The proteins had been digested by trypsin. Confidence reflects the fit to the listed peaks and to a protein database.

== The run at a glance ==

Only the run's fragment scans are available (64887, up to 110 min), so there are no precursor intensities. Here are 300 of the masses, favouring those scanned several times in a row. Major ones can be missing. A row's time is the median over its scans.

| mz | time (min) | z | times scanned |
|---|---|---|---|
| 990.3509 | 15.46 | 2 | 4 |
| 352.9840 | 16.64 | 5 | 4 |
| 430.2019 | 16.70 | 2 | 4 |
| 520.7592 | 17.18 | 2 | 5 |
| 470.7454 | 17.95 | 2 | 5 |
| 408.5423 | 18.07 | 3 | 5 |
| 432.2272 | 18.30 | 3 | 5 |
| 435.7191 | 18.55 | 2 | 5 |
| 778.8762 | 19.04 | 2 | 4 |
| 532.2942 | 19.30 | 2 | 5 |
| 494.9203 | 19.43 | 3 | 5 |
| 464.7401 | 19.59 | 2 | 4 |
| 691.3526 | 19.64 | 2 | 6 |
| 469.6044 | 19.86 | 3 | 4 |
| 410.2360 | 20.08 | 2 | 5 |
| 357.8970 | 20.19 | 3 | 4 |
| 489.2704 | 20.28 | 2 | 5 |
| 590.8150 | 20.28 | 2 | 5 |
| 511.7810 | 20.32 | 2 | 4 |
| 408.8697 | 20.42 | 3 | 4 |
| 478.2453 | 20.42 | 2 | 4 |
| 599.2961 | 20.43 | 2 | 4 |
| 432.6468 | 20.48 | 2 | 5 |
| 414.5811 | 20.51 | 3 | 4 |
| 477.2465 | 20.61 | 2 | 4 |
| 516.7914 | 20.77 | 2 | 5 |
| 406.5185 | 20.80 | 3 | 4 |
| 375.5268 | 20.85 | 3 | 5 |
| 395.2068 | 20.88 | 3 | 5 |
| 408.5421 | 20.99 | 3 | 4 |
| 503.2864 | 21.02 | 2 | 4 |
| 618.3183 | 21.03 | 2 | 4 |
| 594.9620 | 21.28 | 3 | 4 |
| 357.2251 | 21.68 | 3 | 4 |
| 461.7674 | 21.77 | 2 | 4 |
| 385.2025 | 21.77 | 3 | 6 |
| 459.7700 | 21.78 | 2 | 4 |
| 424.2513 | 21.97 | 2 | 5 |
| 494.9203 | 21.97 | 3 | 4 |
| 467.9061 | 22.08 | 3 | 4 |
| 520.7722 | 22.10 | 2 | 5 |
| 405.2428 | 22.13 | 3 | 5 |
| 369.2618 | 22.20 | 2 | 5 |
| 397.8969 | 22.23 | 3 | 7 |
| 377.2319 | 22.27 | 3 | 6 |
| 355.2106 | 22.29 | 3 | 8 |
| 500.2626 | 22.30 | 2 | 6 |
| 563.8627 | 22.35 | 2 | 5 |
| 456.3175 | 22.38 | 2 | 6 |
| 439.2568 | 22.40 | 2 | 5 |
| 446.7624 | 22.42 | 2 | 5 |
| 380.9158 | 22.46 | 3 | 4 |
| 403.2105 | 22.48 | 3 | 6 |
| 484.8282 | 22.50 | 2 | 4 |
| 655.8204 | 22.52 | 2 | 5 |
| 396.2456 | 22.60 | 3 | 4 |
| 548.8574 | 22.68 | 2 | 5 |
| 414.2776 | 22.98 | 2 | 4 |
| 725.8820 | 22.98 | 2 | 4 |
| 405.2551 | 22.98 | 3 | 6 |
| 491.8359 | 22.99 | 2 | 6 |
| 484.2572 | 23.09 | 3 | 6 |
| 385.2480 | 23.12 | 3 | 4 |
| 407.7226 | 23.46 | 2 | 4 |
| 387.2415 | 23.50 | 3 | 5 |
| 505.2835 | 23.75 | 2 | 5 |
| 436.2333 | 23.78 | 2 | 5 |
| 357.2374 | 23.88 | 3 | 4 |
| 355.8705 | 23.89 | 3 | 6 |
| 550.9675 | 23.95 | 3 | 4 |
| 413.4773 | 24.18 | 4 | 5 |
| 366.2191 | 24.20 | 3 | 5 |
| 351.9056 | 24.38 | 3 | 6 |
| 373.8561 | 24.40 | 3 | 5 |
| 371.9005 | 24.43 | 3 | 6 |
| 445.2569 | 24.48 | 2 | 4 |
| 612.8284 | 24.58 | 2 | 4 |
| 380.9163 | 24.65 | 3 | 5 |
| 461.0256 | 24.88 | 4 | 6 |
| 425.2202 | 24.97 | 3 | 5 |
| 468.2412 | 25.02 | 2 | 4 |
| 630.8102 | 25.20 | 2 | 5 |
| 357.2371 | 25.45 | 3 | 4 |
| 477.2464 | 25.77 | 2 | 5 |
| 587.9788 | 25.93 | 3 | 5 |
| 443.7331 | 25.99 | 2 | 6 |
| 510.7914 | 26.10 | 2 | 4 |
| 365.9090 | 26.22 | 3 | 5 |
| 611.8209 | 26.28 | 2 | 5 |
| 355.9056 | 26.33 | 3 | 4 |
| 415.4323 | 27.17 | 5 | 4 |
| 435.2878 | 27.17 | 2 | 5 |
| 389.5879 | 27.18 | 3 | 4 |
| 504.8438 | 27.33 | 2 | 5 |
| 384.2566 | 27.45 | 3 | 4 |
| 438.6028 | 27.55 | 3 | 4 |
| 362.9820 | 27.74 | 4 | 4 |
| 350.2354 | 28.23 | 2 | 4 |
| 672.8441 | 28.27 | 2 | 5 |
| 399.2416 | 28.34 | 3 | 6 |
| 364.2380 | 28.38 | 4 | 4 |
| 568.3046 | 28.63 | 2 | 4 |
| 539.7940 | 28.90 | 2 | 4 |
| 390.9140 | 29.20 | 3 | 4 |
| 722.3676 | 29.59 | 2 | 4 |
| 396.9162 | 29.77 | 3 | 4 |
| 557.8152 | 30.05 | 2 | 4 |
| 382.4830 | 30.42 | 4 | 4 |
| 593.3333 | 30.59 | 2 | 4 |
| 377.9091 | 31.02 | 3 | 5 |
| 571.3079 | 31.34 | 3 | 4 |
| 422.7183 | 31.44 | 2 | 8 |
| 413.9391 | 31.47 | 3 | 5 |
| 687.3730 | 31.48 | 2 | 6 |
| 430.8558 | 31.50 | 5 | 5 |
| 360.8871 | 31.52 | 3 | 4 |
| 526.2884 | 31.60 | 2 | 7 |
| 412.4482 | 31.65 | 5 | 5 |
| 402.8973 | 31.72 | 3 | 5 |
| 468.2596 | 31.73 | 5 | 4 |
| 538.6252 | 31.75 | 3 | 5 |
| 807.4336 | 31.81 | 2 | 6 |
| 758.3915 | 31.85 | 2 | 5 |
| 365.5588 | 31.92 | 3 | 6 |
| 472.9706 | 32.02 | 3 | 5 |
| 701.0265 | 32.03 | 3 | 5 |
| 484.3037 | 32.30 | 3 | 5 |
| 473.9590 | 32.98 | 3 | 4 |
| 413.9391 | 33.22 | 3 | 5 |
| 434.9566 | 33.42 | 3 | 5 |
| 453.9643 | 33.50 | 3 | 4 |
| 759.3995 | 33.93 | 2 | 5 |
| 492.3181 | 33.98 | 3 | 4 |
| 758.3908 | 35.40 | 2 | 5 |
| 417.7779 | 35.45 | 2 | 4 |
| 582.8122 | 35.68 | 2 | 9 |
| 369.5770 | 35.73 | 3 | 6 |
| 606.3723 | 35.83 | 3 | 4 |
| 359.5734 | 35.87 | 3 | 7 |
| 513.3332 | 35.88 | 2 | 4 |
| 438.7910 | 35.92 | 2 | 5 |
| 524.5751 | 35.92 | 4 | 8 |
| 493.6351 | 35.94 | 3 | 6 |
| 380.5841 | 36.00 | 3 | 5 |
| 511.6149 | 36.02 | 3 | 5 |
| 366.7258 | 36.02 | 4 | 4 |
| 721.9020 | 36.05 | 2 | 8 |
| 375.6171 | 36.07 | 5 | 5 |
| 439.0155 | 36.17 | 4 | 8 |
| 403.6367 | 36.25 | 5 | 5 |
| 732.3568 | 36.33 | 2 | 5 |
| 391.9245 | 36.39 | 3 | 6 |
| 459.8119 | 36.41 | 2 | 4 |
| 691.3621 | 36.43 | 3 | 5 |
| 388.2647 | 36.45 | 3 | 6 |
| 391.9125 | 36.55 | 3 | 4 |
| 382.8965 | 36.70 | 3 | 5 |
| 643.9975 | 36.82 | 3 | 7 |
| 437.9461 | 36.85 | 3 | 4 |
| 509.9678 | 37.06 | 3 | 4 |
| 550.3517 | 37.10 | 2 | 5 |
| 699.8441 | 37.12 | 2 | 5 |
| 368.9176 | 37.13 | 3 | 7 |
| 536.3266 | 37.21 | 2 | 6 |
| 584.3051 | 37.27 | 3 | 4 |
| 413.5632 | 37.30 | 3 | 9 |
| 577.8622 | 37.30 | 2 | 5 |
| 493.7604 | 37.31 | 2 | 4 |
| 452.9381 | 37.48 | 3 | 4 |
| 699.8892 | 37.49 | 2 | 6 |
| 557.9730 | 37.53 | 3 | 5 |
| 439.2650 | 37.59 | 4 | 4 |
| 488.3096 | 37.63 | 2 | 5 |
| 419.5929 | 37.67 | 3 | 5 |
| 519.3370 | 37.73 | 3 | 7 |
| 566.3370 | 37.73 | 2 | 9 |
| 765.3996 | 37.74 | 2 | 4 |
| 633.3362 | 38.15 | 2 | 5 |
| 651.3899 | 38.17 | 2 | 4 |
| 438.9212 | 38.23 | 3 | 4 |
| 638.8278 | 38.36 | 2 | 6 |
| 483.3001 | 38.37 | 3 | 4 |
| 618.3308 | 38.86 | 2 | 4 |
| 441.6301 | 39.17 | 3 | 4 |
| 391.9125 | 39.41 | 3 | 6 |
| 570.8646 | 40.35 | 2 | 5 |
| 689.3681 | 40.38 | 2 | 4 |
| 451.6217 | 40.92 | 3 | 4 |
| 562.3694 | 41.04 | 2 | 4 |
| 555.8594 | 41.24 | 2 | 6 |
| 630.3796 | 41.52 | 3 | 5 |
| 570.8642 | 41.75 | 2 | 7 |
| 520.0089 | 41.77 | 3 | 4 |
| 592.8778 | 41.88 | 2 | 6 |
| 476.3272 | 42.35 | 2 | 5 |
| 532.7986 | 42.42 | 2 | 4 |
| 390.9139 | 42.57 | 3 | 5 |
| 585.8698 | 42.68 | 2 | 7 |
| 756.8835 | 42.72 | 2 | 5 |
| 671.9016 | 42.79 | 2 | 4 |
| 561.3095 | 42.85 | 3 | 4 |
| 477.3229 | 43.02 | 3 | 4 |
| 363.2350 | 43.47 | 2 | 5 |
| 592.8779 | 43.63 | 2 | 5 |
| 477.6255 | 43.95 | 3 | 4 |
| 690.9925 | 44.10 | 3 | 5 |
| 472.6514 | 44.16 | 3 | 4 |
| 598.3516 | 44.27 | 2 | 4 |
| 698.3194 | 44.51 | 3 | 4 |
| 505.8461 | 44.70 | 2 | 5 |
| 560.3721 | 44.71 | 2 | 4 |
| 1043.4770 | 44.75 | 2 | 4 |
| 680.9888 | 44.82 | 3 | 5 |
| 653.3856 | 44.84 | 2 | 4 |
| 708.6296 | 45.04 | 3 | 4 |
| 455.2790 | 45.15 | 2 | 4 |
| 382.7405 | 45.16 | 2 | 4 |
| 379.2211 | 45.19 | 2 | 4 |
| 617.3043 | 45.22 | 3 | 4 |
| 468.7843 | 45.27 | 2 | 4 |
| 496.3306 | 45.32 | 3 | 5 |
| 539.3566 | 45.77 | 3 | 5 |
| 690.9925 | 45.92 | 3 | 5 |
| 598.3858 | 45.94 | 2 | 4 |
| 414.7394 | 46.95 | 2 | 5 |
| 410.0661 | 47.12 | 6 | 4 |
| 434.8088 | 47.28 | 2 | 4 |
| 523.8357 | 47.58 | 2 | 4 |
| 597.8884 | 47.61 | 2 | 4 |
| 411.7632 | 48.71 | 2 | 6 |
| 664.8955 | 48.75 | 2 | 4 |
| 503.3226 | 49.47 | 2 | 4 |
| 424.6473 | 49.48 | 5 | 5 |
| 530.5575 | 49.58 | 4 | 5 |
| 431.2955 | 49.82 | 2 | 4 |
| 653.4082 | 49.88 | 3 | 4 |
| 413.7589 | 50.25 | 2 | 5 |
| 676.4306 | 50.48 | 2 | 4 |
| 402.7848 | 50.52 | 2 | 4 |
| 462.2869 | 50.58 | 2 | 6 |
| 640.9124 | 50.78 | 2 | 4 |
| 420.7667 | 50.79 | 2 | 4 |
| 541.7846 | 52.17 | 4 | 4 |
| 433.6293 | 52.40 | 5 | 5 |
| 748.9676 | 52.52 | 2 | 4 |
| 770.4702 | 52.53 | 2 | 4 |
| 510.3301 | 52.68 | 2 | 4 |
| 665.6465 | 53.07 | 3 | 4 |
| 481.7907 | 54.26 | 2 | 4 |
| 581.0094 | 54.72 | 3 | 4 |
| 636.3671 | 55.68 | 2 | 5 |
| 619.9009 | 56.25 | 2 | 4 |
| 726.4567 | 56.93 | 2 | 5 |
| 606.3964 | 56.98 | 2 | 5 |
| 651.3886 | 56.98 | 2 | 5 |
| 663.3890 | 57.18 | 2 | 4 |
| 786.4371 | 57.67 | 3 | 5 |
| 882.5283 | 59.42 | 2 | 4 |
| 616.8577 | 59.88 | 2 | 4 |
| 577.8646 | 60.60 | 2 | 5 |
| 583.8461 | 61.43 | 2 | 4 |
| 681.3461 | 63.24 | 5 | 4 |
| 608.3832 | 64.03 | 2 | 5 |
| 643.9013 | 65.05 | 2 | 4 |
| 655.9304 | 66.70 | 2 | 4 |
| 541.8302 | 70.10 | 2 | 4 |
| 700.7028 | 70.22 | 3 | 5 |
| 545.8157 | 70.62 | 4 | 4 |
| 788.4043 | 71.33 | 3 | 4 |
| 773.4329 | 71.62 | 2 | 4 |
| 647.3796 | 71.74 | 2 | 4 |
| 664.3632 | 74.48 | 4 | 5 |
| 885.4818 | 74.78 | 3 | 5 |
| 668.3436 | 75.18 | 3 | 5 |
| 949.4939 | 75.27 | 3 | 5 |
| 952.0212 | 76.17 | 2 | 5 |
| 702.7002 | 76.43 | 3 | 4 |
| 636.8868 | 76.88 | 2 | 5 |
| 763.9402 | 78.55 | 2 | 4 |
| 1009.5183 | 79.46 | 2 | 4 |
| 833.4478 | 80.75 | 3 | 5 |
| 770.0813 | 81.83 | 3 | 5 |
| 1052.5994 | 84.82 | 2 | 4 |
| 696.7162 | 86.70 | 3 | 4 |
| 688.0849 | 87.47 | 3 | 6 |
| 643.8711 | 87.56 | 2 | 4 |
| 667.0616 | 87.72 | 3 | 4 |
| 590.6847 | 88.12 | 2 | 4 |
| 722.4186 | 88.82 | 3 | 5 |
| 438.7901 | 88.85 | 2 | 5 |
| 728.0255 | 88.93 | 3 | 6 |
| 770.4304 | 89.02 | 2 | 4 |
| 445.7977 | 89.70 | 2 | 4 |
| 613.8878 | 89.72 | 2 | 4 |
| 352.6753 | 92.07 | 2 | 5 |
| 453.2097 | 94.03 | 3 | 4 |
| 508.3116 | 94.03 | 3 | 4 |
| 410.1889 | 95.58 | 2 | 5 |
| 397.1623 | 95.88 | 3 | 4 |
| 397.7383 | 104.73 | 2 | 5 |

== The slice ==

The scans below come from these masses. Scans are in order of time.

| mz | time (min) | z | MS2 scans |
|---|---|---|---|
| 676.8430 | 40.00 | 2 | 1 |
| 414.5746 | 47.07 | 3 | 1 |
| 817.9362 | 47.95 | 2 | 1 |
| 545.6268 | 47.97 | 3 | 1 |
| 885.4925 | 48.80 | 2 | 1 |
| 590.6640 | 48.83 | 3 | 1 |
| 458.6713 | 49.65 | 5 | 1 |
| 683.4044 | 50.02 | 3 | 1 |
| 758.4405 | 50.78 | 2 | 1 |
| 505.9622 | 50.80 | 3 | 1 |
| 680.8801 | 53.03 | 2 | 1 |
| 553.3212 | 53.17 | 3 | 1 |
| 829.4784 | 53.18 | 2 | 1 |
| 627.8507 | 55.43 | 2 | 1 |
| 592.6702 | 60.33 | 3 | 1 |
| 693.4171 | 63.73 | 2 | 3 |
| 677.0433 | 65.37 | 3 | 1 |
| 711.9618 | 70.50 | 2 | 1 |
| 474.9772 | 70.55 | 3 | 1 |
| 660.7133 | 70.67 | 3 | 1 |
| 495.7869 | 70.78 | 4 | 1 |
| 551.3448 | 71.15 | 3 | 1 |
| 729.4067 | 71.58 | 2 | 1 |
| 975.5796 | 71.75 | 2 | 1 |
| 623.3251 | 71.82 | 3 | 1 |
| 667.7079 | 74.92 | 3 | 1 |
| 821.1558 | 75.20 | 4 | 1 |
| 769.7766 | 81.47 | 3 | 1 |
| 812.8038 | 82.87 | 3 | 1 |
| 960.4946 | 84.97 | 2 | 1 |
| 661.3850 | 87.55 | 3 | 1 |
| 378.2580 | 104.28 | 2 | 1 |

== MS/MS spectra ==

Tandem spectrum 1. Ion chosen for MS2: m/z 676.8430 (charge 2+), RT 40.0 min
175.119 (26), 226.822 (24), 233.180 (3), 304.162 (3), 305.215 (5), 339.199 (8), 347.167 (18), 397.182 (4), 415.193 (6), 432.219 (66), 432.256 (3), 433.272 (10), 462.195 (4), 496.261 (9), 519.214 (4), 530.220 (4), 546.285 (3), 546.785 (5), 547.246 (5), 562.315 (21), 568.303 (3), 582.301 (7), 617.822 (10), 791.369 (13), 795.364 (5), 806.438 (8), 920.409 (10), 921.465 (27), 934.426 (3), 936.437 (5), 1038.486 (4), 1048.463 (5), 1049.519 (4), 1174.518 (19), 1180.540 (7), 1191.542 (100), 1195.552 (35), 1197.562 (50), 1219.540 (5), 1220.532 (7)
Peak labels: 175.119 -> y1 | 304.162 -> y2 | 305.215 -> tag ion | 415.193 -> y3-NH3 | 432.219 -> y3 | 433.272 -> b1 | 530.220 -> y4-NH3 | 547.246 -> y4 | 562.315 -> b2 | 791.369 -> y6 | 806.438 -> b4 | 920.409 -> y7 | 921.465 -> b5 | 1049.519 -> b6
Top candidate: (tmtpro)-QEIMDQER, 0.99

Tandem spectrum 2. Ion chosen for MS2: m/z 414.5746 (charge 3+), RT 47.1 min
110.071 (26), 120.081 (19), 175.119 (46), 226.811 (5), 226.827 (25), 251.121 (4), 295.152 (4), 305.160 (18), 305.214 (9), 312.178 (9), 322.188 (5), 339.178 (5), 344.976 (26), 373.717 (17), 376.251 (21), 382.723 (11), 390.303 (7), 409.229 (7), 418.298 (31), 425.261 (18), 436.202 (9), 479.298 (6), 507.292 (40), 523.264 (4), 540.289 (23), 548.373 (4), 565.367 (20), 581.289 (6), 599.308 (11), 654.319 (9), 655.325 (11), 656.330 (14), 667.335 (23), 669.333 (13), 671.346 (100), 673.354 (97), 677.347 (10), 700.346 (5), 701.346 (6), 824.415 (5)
Peak labels: 110.071 -> imm H | 120.081 -> imm F | 175.119 -> y1 | 295.152 -> y2-NH3 | 305.214 -> tag ion | 312.178 -> y2 | 339.178 -> y5²⁺ | 390.303 -> a1 | 409.229 -> b4²⁺ | 418.298 -> b1 | 425.261 -> y3 | 523.264 -> y4-NH3 | 540.289 -> y4 | 565.367 -> b2 | 677.347 -> y5 | 824.415 -> y6
Top candidate: (tmtpro)-LFHDIHR, 0.99

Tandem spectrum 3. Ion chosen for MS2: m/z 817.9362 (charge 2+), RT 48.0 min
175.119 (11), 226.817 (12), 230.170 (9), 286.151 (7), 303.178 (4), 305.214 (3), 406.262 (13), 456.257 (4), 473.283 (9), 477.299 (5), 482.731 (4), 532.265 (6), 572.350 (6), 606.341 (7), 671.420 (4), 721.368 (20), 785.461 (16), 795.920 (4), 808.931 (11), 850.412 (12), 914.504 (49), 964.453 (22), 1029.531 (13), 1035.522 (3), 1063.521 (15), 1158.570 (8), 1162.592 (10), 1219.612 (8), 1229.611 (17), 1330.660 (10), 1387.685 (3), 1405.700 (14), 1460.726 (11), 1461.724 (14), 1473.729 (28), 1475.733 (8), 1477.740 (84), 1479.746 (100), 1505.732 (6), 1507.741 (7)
Peak labels: 175.119 -> y1 | 286.151 -> y2-NH3 | 303.178 -> y2 | 305.214 -> tag ion | 406.262 -> b1 | 456.257 -> y4-NH3 | 473.283 -> y4 | 477.299 -> b2 | 572.350 -> y5 | 606.341 -> b3 | 671.420 -> y6 | 721.368 -> b4 | 785.461 -> y7 | 808.931 -> precursor-H2O²⁺ | 850.412 -> b5 | 914.504 -> y8 | 964.453 -> b6 | 1029.531 -> y9 | 1035.522 -> a7 | 1063.521 -> b7 | 1158.570 -> y10 | 1162.592 -> b8 | 1219.612 -> b9 | 1229.611 -> y11
Top candidate: (tmtpro)-TAEDENVVGLQR, 0.99

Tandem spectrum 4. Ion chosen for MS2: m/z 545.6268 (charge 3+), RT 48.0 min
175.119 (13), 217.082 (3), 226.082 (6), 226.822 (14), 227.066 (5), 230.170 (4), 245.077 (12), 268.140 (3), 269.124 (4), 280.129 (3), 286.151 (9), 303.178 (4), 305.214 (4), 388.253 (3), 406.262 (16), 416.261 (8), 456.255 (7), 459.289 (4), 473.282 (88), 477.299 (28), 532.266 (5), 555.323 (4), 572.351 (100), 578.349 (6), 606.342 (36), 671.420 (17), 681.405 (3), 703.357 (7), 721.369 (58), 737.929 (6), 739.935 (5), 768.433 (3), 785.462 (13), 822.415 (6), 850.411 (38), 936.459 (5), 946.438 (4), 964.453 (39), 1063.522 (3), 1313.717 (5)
Same neutral mass as scan 3, at another charge and at about the same time. The peaks in common include that scan's b6, b7, y1, y2, y4, y5, y6 and y7.
Peak labels: 175.119 -> y1 | 217.082 -> ED-CO internal | 227.066 -> ED-H2O internal | 245.077 -> ED internal | 286.151 -> y2-NH3 | 303.178 -> y2 | 305.214 -> tag ion | 406.262 -> b1 | 416.261 -> y3 | 456.255 -> y4-NH3 | 459.289 -> b2-H2O | 473.282 -> y4 | 477.299 -> b2 | 555.323 -> y5-NH3 | 572.351 -> y5 | 578.349 -> a3 | 606.342 -> b3 | 671.420 -> y6 | 703.357 -> b4-H2O | 721.369 -> b4 | 768.433 -> y7-NH3 | 785.462 -> y7 | 822.415 -> a5 | 850.411 -> b5 | 936.459 -> a6 | 946.438 -> b6-H2O | 964.453 -> b6 | 1063.522 -> b7
Top candidate: (tmtpro)-TAEDENVVGLQR, 0.99

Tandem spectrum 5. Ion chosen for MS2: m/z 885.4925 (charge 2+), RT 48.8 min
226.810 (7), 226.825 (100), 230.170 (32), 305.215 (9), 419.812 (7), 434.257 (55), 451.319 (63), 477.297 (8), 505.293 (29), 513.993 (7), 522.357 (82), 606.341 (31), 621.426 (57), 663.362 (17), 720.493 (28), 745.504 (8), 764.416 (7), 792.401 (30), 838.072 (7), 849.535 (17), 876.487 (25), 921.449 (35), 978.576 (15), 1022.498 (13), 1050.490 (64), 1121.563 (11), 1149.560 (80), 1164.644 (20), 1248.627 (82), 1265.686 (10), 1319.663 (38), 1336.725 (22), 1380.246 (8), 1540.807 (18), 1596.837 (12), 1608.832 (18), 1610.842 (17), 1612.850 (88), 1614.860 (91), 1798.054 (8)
Peak labels: 305.215 -> tag ion | 434.257 -> b1 | 451.319 -> y1 | 477.297 -> a2 | 505.293 -> b2 | 522.357 -> y2 | 606.341 -> b3 | 621.426 -> y3 | 663.362 -> b4 | 720.493 -> y4 | 792.401 -> b5 | 849.535 -> y5 | 876.487 -> precursor-H2O²⁺ | 921.449 -> b6 | 978.576 -> y6 | 1022.498 -> a7 | 1050.490 -> b7 | 1121.563 -> a8 | 1149.560 -> b8 | 1164.644 -> y8 | 1248.627 -> b9 | 1265.686 -> y9 | 1319.663 -> b10 | 1336.725 -> y10
Top candidate: (tmtpro)-EATGEEEVVAK(tmtpro), 0.99

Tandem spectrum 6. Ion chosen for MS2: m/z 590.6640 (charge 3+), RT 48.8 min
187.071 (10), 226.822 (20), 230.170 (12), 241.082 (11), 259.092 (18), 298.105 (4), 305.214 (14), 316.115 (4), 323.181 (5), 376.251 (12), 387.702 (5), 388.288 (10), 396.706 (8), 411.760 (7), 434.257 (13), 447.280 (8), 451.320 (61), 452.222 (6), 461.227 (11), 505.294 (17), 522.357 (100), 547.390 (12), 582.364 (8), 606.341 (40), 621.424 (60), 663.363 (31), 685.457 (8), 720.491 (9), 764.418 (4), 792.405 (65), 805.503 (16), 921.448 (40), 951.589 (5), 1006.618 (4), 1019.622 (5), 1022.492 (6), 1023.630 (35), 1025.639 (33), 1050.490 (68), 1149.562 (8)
Same neutral mass as scan 5, at another charge and at about the same time. Recurring here: scan 5's b5, b6, b7, b8, y1, y2, y3 and y4.
Peak labels: 187.071 -> GE internal | 241.082 -> EE-H2O internal | 259.092 -> EE internal | 298.105 -> GEE-H2O internal | 305.214 -> tag ion | 316.115 -> GEE internal | 434.257 -> b1 | 451.320 -> y1 | 505.294 -> b2 | 522.357 -> y2 | 606.341 -> b3 | 621.424 -> y3 | 663.363 -> b4 | 720.491 -> y4 | 792.405 -> b5 | 921.448 -> b6 | 1022.492 -> a7 | 1050.490 -> b7 | 1149.562 -> b8
Top candidate: (tmtpro)-EATGEEEVVAK(tmtpro), 0.99

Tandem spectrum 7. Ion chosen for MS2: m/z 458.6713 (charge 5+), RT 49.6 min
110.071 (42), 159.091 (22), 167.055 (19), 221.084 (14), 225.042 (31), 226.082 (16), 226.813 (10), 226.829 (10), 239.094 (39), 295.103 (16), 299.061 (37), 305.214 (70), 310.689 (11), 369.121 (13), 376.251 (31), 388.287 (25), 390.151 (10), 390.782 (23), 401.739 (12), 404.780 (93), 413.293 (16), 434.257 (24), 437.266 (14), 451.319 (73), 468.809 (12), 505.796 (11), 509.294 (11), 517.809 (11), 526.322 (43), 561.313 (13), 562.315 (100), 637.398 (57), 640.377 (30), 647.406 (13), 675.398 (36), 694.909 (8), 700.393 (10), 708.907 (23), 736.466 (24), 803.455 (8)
Peak labels: 110.071 -> imm H | 159.091 -> imm W | 305.214 -> tag ion | 310.689 -> y2-NH3²⁺ | 376.251 -> b1 | 390.151 -> DHH internal | 404.780 -> b2²⁺ | 437.266 -> y4²⁺ | 451.319 -> y1 | 468.809 -> b3²⁺ | 505.796 -> y5²⁺ | 517.809 -> b4-NH3²⁺ | 526.322 -> b4²⁺ | 637.398 -> y2 | 640.377 -> b6²⁺ | 700.393 -> b7-NH3²⁺ | 708.907 -> b7²⁺ | 736.466 -> y3
Top candidate: (tmtpro)-AK(tmtpro)QDLDHHVWK(tmtpro), 0.99

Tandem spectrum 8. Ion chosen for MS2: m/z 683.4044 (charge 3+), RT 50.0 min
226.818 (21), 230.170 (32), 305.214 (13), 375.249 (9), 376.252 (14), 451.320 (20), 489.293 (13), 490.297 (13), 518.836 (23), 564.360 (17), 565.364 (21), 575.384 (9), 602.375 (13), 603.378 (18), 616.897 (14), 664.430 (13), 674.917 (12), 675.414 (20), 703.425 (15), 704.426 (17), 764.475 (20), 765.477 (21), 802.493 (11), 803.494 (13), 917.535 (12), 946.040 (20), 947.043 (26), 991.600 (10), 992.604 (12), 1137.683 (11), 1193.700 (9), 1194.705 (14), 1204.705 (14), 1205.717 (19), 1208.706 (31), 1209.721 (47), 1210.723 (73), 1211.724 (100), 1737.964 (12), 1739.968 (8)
Peak labels: 305.214 -> tag ion | 451.320 -> y1
Top candidate: (tmtpro)-MTDNNTALK(tmtpro)K(tmtpro), 0.60; or something else, 0.40

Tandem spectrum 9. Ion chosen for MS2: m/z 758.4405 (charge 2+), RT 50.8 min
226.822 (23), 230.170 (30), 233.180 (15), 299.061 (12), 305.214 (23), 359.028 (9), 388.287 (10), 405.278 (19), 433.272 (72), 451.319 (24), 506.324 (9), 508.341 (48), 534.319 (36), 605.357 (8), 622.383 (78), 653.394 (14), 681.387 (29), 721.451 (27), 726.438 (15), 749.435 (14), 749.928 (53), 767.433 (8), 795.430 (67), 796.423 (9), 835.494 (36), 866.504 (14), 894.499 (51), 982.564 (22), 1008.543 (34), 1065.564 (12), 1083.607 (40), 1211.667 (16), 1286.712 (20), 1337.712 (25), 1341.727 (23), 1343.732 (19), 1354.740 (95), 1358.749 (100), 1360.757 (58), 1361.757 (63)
Peak labels: 305.214 -> tag ion | 405.278 -> a1 | 433.272 -> b1 | 451.319 -> y1 | 506.324 -> a2 | 508.341 -> y2 | 534.319 -> b2 | 605.357 -> y3-NH3 | 622.383 -> y3 | 653.394 -> a3 | 681.387 -> b3 | 721.451 -> y4 | 749.435 -> precursor-H2O²⁺ | 749.928 -> precursor-NH3²⁺ | 767.433 -> a4 | 795.430 -> b4 | 835.494 -> y5 | 866.504 -> a5 | 894.499 -> b5 | 982.564 -> y6 | 1008.543 -> b6 | 1065.564 -> b7 | 1083.607 -> y7
Top candidate: (tmtpro)-QTFNVNGK(tmtpro), 0.99

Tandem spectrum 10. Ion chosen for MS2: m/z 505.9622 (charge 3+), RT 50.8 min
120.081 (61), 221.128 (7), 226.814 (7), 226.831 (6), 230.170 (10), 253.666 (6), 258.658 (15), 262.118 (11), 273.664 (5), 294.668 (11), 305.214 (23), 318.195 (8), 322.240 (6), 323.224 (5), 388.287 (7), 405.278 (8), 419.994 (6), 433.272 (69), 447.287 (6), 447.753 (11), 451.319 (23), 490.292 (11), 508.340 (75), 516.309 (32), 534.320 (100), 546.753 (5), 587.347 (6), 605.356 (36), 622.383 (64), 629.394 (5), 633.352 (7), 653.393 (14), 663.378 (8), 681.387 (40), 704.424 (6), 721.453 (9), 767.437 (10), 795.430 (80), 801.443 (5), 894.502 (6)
Same neutral mass as scan 9, at another charge and at about the same time. Shared peaks include scan 9's b2, b3, b4, b5, y1, y2, y3 and y4.
Peak labels: 120.081 -> imm F | 262.118 -> FN internal | 305.214 -> tag ion | 405.278 -> a1 | 433.272 -> b1 | 451.319 -> y1 | 508.340 -> y2 | 516.309 -> b2-H2O | 534.320 -> b2 | 605.356 -> y3-NH3 | 622.383 -> y3 | 653.393 -> a3 | 663.378 -> b3-H2O | 681.387 -> b3 | 704.424 -> y4-NH3 | 721.453 -> y4 | 767.437 -> a4 | 795.430 -> b4 | 894.502 -> b5
Top candidate: (tmtpro)-QTFNVNGK(tmtpro), 0.99

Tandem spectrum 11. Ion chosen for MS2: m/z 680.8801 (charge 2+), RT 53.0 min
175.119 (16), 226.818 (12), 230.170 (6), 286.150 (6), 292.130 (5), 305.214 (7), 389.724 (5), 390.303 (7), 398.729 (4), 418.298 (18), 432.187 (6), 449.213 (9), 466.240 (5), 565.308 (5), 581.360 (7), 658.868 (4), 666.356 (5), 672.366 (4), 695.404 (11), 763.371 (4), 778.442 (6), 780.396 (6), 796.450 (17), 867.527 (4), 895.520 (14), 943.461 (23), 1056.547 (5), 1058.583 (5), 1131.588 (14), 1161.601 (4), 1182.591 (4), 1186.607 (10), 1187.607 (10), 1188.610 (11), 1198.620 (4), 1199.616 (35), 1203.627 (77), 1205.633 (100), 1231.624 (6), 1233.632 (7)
Peak labels: 175.119 -> y1 | 286.150 -> y2-NH3 | 305.214 -> tag ion | 390.303 -> a1 | 418.298 -> b1 | 449.213 -> y3-NH3 | 466.240 -> y3 | 565.308 -> y4 | 581.360 -> b2 | 666.356 -> y5 | 672.366 -> precursor-NH3²⁺ | 695.404 -> b3 | 763.371 -> y6-NH3 | 778.442 -> b4-H2O | 780.396 -> y6 | 796.450 -> b4 | 867.527 -> a5 | 895.520 -> b5 | 943.461 -> y7 | 1058.583 -> b6
Top candidate: (tmtpro)-IYNTVYQR, 0.99

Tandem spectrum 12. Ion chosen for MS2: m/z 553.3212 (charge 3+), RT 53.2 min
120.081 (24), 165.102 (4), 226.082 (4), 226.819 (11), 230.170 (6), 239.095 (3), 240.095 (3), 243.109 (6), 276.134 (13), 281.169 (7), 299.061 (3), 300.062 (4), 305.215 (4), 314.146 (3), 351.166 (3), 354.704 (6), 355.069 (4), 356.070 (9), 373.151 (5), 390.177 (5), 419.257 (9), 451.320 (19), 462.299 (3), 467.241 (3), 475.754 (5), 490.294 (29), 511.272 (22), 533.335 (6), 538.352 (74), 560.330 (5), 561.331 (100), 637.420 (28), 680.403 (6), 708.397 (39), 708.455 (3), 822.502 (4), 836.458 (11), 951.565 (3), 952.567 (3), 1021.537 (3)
Peak labels: 120.081 -> imm F | 243.109 -> QN internal | 276.134 -> FQ internal | 305.215 -> tag ion | 314.146 -> QNA internal | 390.177 -> FQN internal | 419.257 -> b1 | 451.320 -> y1 | 462.299 -> a2 | 490.294 -> b2 | 533.335 -> a3 | 538.352 -> y2 | 561.331 -> b3 | 637.420 -> y3 | 680.403 -> a4 | 708.397 -> b4 | 708.455 -> y4 | 822.502 -> y5 | 836.458 -> b5 | 1021.537 -> b7
Top candidate: (tmtpro)-NAAFQNAVSK(tmtpro), 0.99

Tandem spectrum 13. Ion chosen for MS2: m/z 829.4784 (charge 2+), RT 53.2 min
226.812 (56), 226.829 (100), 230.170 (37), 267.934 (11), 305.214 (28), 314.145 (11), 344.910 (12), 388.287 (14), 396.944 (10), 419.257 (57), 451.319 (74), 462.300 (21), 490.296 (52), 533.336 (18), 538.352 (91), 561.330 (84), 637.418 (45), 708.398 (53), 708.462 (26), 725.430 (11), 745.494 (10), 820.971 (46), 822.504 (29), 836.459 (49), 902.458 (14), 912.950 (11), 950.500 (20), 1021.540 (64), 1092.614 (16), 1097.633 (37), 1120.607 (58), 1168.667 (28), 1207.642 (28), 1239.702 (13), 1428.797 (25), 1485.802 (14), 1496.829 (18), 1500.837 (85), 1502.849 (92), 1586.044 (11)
Same neutral mass as scan 12, at another charge and at about the same time. Shared peaks include scan 12's b4, b5, b7, y1, y2, y3, y4 and y5.
Peak labels: 305.214 -> tag ion | 314.145 -> QNA internal | 419.257 -> b1 | 451.319 -> y1 | 462.300 -> a2 | 490.296 -> b2 | 533.336 -> a3 | 538.352 -> y2 | 561.330 -> b3 | 637.418 -> y3 | 708.398 -> b4 | 708.462 -> y4 | 820.971 -> precursor-NH3²⁺ | 822.504 -> y5 | 836.459 -> b5 | 950.500 -> b6 | 1021.540 -> b7 | 1092.614 -> a8 | 1097.633 -> y7 | 1120.607 -> b8 | 1168.667 -> y8 | 1207.642 -> b9 | 1239.702 -> y9
Top candidate: (tmtpro)-NAAFQNAVSK(tmtpro), 0.99

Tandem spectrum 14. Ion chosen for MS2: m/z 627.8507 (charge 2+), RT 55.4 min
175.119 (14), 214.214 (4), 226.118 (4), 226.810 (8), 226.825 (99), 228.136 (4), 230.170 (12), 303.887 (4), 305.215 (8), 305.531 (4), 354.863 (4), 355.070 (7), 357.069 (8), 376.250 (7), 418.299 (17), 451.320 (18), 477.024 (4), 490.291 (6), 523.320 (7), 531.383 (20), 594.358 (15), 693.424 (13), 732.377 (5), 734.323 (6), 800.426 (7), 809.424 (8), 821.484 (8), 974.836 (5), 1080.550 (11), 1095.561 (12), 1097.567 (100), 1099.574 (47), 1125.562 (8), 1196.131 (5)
Peak labels: 175.119 -> y1 | 305.215 -> tag ion | 376.250 -> b1 | 523.320 -> b2 | 594.358 -> b3 | 693.424 -> b4 | 732.377 -> y6 | 821.484 -> b5
Top candidate: (tmtpro)-AFAVQMQR, 0.85; or something else, 0.15

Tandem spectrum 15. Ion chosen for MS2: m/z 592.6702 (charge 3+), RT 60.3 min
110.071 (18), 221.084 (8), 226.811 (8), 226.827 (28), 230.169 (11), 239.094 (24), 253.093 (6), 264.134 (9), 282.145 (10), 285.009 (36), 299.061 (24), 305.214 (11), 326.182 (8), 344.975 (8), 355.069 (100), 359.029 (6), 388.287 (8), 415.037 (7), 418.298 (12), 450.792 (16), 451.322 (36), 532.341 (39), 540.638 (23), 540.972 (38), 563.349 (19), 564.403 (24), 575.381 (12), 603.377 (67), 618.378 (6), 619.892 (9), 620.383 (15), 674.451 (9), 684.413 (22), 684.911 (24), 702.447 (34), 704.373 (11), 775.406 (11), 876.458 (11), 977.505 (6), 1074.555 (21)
Peak labels: 305.214 -> tag ion | 326.182 -> y3-NH3 | 418.298 -> b1 | 532.341 -> b2 | 575.381 -> a3 | 603.377 -> b3 | 674.451 -> a4 | 702.447 -> b4 | 704.373 -> y6 | 775.406 -> y7 | 876.458 -> y8 | 977.505 -> y9 | 1074.555 -> y10
Top candidate: (tmtpro)-LNAVPTTAYPTPAR, 0.99

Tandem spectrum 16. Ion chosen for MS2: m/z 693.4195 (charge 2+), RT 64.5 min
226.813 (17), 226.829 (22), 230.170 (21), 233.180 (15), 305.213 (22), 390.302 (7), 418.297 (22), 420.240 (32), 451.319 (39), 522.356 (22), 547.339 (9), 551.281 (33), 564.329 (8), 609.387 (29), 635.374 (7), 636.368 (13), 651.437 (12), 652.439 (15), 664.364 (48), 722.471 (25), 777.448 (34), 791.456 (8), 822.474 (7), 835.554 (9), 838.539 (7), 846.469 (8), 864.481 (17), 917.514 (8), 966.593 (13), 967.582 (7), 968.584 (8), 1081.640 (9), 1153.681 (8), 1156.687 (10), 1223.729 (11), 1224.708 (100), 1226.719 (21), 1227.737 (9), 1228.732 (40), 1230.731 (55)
Peak labels: 305.213 -> tag ion | 420.240 -> b1 | 451.319 -> y1 | 522.356 -> y2 | 551.281 -> b2 | 609.387 -> y3 | 636.368 -> a3 | 664.364 -> b3 | 722.471 -> y4 | 777.448 -> b4 | 835.554 -> y5 | 846.469 -> b5-H2O | 864.481 -> b5 | 917.514 -> b6-H2O | 966.593 -> y6
Top candidate: (tmtpro)-DMILSAK(tmtpro), 0.75; or (tmtpro)-DMIISAK(tmtpro), 0.25
These differ only by I and L, which have the same mass.

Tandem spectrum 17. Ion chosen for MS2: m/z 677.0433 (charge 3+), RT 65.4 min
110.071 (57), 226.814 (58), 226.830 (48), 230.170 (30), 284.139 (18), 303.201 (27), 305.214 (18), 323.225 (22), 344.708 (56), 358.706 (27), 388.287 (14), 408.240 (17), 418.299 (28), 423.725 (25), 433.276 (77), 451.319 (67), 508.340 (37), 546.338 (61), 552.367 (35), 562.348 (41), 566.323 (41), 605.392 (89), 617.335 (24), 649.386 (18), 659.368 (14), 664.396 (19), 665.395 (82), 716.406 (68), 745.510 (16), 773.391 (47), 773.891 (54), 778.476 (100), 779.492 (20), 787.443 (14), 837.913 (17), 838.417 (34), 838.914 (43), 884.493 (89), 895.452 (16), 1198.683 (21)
Peak labels: 305.214 -> tag ion | 358.706 -> y6²⁺ | 433.276 -> b1 | 617.335 -> y5 | 716.406 -> b3 | 787.443 -> y7 | 884.493 -> y8
Top candidate: (tmtpro)-QPWVASATPAVSQNLR, 0.90

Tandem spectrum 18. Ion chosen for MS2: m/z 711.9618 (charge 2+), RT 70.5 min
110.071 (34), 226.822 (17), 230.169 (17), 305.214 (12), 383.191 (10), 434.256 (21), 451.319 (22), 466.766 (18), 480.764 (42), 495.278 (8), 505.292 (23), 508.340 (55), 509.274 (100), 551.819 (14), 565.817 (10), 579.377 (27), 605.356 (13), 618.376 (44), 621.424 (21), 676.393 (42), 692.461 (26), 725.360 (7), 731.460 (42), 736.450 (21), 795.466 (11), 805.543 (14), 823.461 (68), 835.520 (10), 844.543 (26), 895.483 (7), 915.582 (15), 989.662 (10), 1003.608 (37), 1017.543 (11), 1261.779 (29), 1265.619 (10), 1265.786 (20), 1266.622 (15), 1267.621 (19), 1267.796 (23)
Peak labels: 305.214 -> tag ion | 434.256 -> b1 | 451.319 -> y1 | 505.292 -> b2 | 508.340 -> y2 | 579.377 -> y3 | 618.376 -> b3 | 692.461 -> y4 | 731.460 -> b4 | 805.543 -> y5 | 844.543 -> b5 | 915.582 -> b6 | 989.662 -> y7
Top candidate: (tmtpro)-EALILAGK(tmtpro), 0.99
Apparently also in the isolation window: (tmtpro)-QATAFHGIPAVDLGK(tmtpro) (3+, m/z 711.75): 605.356 -> b3 | 621.424 -> y3 | 676.393 -> b4 | 736.450 -> y4 | 823.461 -> b5 | 835.520 -> y5 | 1003.608 -> y7 | 1017.543 -> b7

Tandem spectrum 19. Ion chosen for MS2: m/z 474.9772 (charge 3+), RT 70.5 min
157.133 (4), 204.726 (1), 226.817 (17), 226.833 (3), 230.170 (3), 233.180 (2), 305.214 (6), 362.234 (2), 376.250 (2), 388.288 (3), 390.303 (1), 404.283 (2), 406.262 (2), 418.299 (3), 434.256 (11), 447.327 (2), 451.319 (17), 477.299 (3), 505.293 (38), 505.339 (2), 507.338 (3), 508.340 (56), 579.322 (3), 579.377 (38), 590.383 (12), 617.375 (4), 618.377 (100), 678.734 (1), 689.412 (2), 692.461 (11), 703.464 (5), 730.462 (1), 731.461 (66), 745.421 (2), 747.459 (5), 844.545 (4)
Same neutral mass as scan 18, in a different charge state and at about the same time. Recurring here: scan 18's b2, b3, b4, b5, y1, y2, y3 and y4.
Peak labels: 305.214 -> tag ion | 406.262 -> a1 | 434.256 -> b1 | 451.319 -> y1 | 477.299 -> a2 | 505.293 -> b2 | 508.340 -> y2 | 579.377 -> y3 | 590.383 -> a3 | 618.377 -> b3 | 692.461 -> y4 | 703.464 -> a4 | 731.461 -> b4 | 844.545 -> b5
Top candidate: (tmtpro)-EALILAGK(tmtpro), 0.99

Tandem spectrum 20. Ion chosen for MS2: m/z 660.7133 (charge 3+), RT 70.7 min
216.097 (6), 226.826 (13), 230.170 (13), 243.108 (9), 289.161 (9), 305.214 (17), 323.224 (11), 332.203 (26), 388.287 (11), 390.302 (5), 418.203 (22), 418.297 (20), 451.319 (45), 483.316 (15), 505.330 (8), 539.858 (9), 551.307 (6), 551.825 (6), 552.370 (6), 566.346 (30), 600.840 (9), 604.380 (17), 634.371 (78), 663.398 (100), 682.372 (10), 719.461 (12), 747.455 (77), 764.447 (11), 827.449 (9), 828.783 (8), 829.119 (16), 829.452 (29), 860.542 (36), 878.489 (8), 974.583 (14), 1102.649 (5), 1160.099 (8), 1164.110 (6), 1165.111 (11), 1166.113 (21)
Peak labels: 216.097 -> NT internal | 243.108 -> NQ internal | 305.214 -> tag ion | 332.203 -> y3²⁺ | 390.302 -> a1 | 418.297 -> b1 | 451.319 -> y1 | 505.330 -> b2 | 566.346 -> y2 | 634.371 -> b3 | 663.398 -> y3 | 719.461 -> a4 | 747.455 -> b4 | 764.447 -> y4 | 860.542 -> b5 | 878.489 -> y5 | 974.583 -> b6 | 1102.649 -> b7
Top candidate: (tmtpro)-ISEILNQNTPDK(tmtpro), 0.99

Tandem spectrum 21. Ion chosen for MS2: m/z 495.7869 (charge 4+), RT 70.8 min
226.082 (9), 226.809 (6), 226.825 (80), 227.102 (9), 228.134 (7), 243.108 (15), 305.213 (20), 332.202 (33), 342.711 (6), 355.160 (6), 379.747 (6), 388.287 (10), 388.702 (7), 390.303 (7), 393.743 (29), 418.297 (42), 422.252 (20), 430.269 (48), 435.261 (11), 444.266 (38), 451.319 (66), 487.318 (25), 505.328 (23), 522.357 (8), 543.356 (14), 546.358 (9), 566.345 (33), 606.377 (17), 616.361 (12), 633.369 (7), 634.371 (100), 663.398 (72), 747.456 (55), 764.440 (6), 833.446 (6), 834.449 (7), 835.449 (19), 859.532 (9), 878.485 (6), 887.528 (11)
The same neutral mass as scan 20, in a different charge state and at about the same time. Shared peaks include that scan's b3, b4, y1, y2, y3, y3²⁺, y4 and y5.
Peak labels: 228.134 -> LN internal | 243.108 -> NQ internal | 305.213 -> tag ion | 332.202 -> y3²⁺ | 390.303 -> a1 | 418.297 -> b1 | 451.319 -> y1 | 487.318 -> b2-H2O | 505.328 -> b2 | 566.345 -> y2 | 606.377 -> a3 | 616.361 -> b3-H2O | 634.371 -> b3 | 663.398 -> y3 | 747.456 -> b4 | 764.440 -> y4 | 878.485 -> y5
Top candidate: (tmtpro)-ISEILNQNTPDK(tmtpro), 0.99

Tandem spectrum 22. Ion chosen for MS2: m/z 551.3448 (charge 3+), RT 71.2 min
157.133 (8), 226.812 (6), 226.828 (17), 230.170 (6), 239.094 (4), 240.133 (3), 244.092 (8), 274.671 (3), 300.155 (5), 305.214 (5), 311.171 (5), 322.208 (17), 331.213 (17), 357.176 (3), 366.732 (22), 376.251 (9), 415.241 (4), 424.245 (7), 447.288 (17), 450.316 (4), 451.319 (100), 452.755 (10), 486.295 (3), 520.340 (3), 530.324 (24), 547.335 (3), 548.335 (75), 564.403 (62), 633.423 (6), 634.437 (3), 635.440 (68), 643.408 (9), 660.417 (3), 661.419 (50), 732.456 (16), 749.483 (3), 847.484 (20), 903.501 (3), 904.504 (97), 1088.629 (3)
Peak labels: 244.092 -> ADG internal | 300.155 -> IAD internal | 305.214 -> tag ion | 357.176 -> IADG internal | 376.251 -> b1 | 447.288 -> b2 | 451.319 -> y1 | 520.340 -> a3 | 530.324 -> b3-H2O | 548.335 -> b3 | 564.403 -> y2 | 633.423 -> a4 | 635.440 -> y3 | 643.408 -> b4-H2O | 661.419 -> b4 | 732.456 -> b5 | 847.484 -> b6 | 904.504 -> b7 | 1088.629 -> b9
Top candidate: (tmtpro)-AATIADGIAIK(tmtpro), 0.99

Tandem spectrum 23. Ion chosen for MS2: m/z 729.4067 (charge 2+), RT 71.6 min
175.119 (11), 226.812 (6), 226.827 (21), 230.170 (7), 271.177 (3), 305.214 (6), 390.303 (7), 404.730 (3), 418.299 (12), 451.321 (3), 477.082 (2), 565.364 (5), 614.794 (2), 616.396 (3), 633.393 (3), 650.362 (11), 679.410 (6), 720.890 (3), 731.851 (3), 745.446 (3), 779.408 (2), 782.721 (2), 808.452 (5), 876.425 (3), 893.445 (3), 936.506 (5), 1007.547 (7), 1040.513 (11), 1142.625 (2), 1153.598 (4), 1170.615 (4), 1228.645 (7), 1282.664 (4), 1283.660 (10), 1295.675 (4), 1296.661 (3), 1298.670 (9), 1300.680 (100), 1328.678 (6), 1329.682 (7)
Peak labels: 175.119 -> y1 | 271.177 -> y2-NH3 | 305.214 -> tag ion | 390.303 -> a1 | 418.299 -> b1 | 565.364 -> b2 | 650.362 -> y5 | 679.410 -> b3 | 720.890 -> precursor-NH3²⁺ | 779.408 -> y6 | 808.452 -> b4 | 876.425 -> y7-NH3 | 893.445 -> y7 | 936.506 -> b5 | 1007.547 -> b6 | 1040.513 -> y8 | 1170.615 -> b7
Top candidate: (tmtpro)-LFNEQAYLR, 0.99

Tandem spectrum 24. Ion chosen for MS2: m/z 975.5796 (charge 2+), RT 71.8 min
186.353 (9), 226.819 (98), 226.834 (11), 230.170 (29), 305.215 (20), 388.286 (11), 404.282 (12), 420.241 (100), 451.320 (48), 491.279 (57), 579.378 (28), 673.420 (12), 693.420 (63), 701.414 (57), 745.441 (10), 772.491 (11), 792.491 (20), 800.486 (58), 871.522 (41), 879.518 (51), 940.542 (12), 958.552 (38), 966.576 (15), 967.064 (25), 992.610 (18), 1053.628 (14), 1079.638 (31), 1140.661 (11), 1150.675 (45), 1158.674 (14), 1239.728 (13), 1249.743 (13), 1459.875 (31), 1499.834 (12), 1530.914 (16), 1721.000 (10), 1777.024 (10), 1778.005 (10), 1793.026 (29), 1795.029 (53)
Peak labels: 305.215 -> tag ion | 420.241 -> b1 | 451.320 -> y1 | 491.279 -> b2 | 579.378 -> y2 | 673.420 -> a4 | 693.420 -> y3 | 701.414 -> b4 | 772.491 -> a5 | 792.491 -> y4 | 800.486 -> b5 | 871.522 -> b6 | 879.518 -> y5 | 940.542 -> b7-H2O | 958.552 -> b7 | 966.576 -> precursor-H2O²⁺ | 967.064 -> precursor-NH3²⁺ | 992.610 -> y6 | 1053.628 -> b8-H2O | 1079.638 -> y7 | 1140.661 -> b9-H2O | 1150.675 -> y8 | 1158.674 -> b9 | 1239.728 -> b10-H2O | 1249.743 -> y9 | 1459.875 -> y11 | 1499.834 -> b12 | 1530.914 -> y12
Top candidate: (tmtpro)-DAPLVASLSVNQK(tmtpro), 0.99

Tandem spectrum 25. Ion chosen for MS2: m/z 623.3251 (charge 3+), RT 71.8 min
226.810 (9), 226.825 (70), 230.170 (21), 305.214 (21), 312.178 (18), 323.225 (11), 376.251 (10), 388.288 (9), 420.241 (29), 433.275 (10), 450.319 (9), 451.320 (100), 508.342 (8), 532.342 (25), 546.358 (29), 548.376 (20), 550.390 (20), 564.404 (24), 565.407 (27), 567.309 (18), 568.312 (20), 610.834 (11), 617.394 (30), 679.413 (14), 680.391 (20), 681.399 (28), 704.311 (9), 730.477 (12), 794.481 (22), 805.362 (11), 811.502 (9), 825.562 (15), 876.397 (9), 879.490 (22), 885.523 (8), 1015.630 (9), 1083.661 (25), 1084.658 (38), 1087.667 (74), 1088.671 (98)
Peak labels: 305.214 -> tag ion | 312.178 -> y2 | 532.342 -> b2 | 679.413 -> b3 | 704.311 -> y5 | 805.362 -> y6 | 876.397 -> y7 | 879.490 -> b5
Top candidate: (tmtpro)-LNFAEIATYNDHR, 0.90

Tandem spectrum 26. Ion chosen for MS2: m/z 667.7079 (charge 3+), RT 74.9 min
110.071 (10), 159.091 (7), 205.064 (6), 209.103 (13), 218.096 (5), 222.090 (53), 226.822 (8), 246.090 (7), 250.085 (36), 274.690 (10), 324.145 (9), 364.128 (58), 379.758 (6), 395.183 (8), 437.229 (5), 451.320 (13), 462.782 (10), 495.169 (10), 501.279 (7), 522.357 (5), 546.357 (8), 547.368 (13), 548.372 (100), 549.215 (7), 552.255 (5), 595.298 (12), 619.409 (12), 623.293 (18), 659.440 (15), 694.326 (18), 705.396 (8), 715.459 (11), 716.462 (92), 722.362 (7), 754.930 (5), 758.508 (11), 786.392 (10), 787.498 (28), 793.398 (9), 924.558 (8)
Peak labels: 501.279 -> y4 | 546.357 -> b3 | 659.440 -> b4 | 758.508 -> b5 | 786.392 -> y7
Top candidate: (tmtpro)-GAILVVAATDGPMPQTR, 0.70; or something else, 0.30

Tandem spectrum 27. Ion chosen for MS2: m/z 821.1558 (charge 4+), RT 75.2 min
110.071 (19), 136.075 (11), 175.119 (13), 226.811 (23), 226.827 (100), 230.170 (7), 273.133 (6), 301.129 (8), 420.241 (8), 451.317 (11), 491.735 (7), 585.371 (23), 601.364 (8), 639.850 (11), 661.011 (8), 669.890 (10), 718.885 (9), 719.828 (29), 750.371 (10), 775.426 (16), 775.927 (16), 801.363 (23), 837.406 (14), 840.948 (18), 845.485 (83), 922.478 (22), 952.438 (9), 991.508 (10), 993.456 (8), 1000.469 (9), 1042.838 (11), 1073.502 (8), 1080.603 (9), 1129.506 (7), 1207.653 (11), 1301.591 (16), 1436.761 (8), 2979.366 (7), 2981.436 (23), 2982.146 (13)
Peak labels: 110.071 -> imm H | 136.075 -> imm Y | 175.119 -> y1 | 273.133 -> HY-CO internal | 301.129 -> HY internal | 420.241 -> b1 | 585.371 -> y5 | 639.850 -> y12²⁺ | 661.011 -> y18³⁺ | 718.885 -> y14²⁺ | 719.828 -> b10²⁺ | 750.371 -> b4 | 775.426 -> y15²⁺ | 775.927 -> y15²⁺+i | 801.363 -> b11²⁺ | 837.406 -> b5 | 840.948 -> y16²⁺ | 845.485 -> y7 | 922.478 -> y17²⁺ | 993.456 -> b15-H2O²⁺ | 1000.469 -> b6 | 1073.502 -> b17²⁺ | 1129.506 -> b7 | 1207.653 -> y11 | 1301.591 -> b9 | 1436.761 -> y14
Top candidate: (tmtpro)-DWSGSYETAHYMLGTAAGPHPYPTIVR, 0.99

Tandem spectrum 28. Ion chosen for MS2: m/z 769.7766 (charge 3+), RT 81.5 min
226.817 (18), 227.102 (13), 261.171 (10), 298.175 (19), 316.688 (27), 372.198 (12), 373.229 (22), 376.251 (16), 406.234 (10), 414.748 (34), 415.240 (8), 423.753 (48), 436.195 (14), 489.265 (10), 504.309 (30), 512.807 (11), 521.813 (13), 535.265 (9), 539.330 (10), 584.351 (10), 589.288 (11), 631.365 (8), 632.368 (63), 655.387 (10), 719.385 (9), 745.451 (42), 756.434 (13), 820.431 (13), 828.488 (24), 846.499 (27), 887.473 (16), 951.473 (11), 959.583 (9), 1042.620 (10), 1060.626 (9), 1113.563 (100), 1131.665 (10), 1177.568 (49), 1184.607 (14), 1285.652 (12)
Peak labels: 539.330 -> b4²⁺ | 1060.626 -> b4-NH3
Top candidate: (tmtpro)-K(tmtpro)PQDLFDEFAGK(tmtpro), 0.60; or something else, 0.40
Apparently also in the isolation window: (tmtpro)-AQQLTLTAPEMTALVGGM(ox)R (3+, m/z 770.08): 436.195 -> y4 | 504.309 -> b2 | 535.265 -> y5 | 632.368 -> b3 | 719.385 -> y7 | 745.451 -> b4 | 820.431 -> y8 | 846.499 -> b5 | 951.473 -> y9 | 959.583 -> b6 | 1131.665 -> b8 | 1177.568 -> y11

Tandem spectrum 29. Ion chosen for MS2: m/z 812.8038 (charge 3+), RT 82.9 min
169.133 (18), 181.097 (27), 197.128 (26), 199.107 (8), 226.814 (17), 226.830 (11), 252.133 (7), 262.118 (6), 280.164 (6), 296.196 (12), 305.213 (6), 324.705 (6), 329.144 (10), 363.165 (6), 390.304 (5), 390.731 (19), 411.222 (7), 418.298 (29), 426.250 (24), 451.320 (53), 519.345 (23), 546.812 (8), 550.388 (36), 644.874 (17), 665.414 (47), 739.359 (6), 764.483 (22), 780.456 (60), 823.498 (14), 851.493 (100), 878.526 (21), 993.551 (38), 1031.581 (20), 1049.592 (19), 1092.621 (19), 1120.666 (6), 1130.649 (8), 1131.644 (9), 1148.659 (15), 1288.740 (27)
Peak labels: 169.133 -> VP-CO internal | 181.097 -> PT-H2O internal | 197.128 -> VP internal | 199.107 -> PT internal | 262.118 -> FN internal | 296.196 -> VPV internal | 305.213 -> tag ion | 329.144 -> VN(deam)N internal | 363.165 -> TFN internal | 390.304 -> a1 | 411.222 -> PVVN(deam) internal | 418.298 -> b1 | 451.320 -> y1 | 519.345 -> b2 | 546.812 -> y7²⁺ | 550.388 -> y2 | 644.874 -> y9²⁺ | 665.414 -> y3 | 764.483 -> y4 | 780.456 -> b4 | 823.498 -> a5 | 851.493 -> b5 | 878.526 -> y5 | 993.551 -> y6 | 1031.581 -> b7-H2O | 1049.592 -> b7 | 1092.621 -> y7 | 1120.666 -> a8 | 1130.649 -> b8-H2O | 1131.644 -> b8-NH3 | 1148.659 -> b8 | 1288.740 -> y9
Top candidate: (tmtpro)-ITFNAPTVPVVN(deam)NVDVK(tmtpro), 0.95

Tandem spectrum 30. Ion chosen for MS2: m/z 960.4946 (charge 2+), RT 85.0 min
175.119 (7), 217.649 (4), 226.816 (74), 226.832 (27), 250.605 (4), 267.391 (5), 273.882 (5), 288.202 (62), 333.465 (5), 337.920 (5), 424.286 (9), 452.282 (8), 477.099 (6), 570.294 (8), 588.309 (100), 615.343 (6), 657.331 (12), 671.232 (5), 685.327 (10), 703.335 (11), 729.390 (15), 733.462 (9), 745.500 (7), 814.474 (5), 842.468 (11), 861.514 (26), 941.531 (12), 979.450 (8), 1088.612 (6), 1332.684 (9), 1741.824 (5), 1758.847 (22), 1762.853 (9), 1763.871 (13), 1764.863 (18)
Peak labels: 175.119 -> y1 | 288.202 -> y2 | 424.286 -> a1 | 452.282 -> b1 | 570.294 -> y5-H2O | 588.309 -> y5 | 615.343 -> b2 | 685.327 -> y6-H2O | 703.335 -> y6 | 729.390 -> b3 | 814.474 -> a4 | 842.468 -> b4 | 941.531 -> b5 | 979.450 -> y8 | 1088.612 -> b6 | 1332.684 -> b8
Top candidate: (tmtpro)-FYNLVFEN(deam)QGDLR, 0.99

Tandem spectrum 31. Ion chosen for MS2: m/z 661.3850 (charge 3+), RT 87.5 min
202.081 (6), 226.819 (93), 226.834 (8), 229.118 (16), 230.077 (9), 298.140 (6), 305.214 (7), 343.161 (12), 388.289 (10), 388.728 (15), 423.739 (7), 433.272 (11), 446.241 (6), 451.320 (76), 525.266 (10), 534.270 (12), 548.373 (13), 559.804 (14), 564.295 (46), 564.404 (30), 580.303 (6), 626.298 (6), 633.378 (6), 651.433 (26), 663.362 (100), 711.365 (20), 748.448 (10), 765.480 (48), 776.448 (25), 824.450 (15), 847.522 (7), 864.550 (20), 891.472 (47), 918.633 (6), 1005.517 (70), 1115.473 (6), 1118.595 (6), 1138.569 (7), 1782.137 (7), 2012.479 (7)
Peak labels: 202.081 -> NS internal | 229.118 -> LN(deam) internal | 230.077 -> N(deam)N internal | 305.214 -> tag ion | 343.161 -> LN(deam)N internal | 451.320 -> y1 | 564.295 -> b3 | 564.404 -> y2 | 651.433 -> y3 | 663.362 -> b4 | 748.448 -> y4-NH3 | 765.480 -> y4 | 776.448 -> b5 | 847.522 -> y5-NH3 | 864.550 -> y5 | 891.472 -> b6 | 1005.517 -> b7 | 1118.595 -> b8
Top candidate: (tmtpro)-SGDVLN(deam)NIVNSIK(tmtpro), 0.99

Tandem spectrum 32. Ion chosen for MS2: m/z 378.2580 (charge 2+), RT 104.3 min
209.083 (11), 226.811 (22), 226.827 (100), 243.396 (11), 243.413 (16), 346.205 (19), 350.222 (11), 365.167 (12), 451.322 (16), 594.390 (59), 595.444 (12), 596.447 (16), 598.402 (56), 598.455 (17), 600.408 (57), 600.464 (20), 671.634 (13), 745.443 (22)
Peak labels: none
Top candidate: unknown

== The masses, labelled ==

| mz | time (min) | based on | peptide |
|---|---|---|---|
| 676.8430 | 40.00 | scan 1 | (tmtpro)-QEIMDQER |
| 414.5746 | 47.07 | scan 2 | (tmtpro)-LFHDIHR |
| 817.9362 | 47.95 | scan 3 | (tmtpro)-TAEDENVVGLQR |
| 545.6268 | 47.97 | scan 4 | (tmtpro)-TAEDENVVGLQR |
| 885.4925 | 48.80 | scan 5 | (tmtpro)-EATGEEEVVAK(tmtpro) |
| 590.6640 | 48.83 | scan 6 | (tmtpro)-EATGEEEVVAK(tmtpro) |
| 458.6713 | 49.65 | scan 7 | (tmtpro)-AK(tmtpro)QDLDHHVWK(tmtpro) |
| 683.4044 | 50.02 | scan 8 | (tmtpro)-MTDNNTALK(tmtpro)K(tmtpro) (uncertain) |
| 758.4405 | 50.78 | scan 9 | (tmtpro)-QTFNVNGK(tmtpro) |
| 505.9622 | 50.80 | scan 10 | (tmtpro)-QTFNVNGK(tmtpro) |
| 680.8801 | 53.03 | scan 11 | (tmtpro)-IYNTVYQR |
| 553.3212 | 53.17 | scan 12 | (tmtpro)-NAAFQNAVSK(tmtpro) |
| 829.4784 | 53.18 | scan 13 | (tmtpro)-NAAFQNAVSK(tmtpro) |
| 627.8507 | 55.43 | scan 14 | (tmtpro)-AFAVQMQR |
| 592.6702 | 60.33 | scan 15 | (tmtpro)-LNAVPTTAYPTPAR |
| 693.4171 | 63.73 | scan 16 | (tmtpro)-DMILSAK(tmtpro) (I or L uncertain) |
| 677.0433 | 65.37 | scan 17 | (tmtpro)-QPWVASATPAVSQNLR |
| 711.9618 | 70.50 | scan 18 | (tmtpro)-EALILAGK(tmtpro) |
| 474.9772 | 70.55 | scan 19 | (tmtpro)-EALILAGK(tmtpro) |
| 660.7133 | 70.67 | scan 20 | (tmtpro)-ISEILNQNTPDK(tmtpro) |
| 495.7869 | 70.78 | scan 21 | (tmtpro)-ISEILNQNTPDK(tmtpro) |
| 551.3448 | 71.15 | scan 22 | (tmtpro)-AATIADGIAIK(tmtpro) |
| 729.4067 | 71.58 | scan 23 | (tmtpro)-LFNEQAYLR |
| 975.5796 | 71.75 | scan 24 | (tmtpro)-DAPLVASLSVNQK(tmtpro) |
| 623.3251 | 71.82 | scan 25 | (tmtpro)-LNFAEIATYNDHR |
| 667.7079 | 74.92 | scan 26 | (tmtpro)-GAILVVAATDGPMPQTR (uncertain) |
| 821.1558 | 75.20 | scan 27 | (tmtpro)-DWSGSYETAHYMLGTAAGPHPYPTIVR |
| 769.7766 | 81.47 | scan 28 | (tmtpro)-K(tmtpro)PQDLFDEFAGK(tmtpro) (uncertain) |
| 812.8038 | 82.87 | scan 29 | (tmtpro)-ITFNAPTVPVVN(deam)NVDVK(tmtpro) |
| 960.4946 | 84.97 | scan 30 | (tmtpro)-FYNLVFEN(deam)QGDLR |
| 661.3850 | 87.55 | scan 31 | (tmtpro)-SGDVLN(deam)NIVNSIK(tmtpro) |
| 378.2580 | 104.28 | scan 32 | unknown |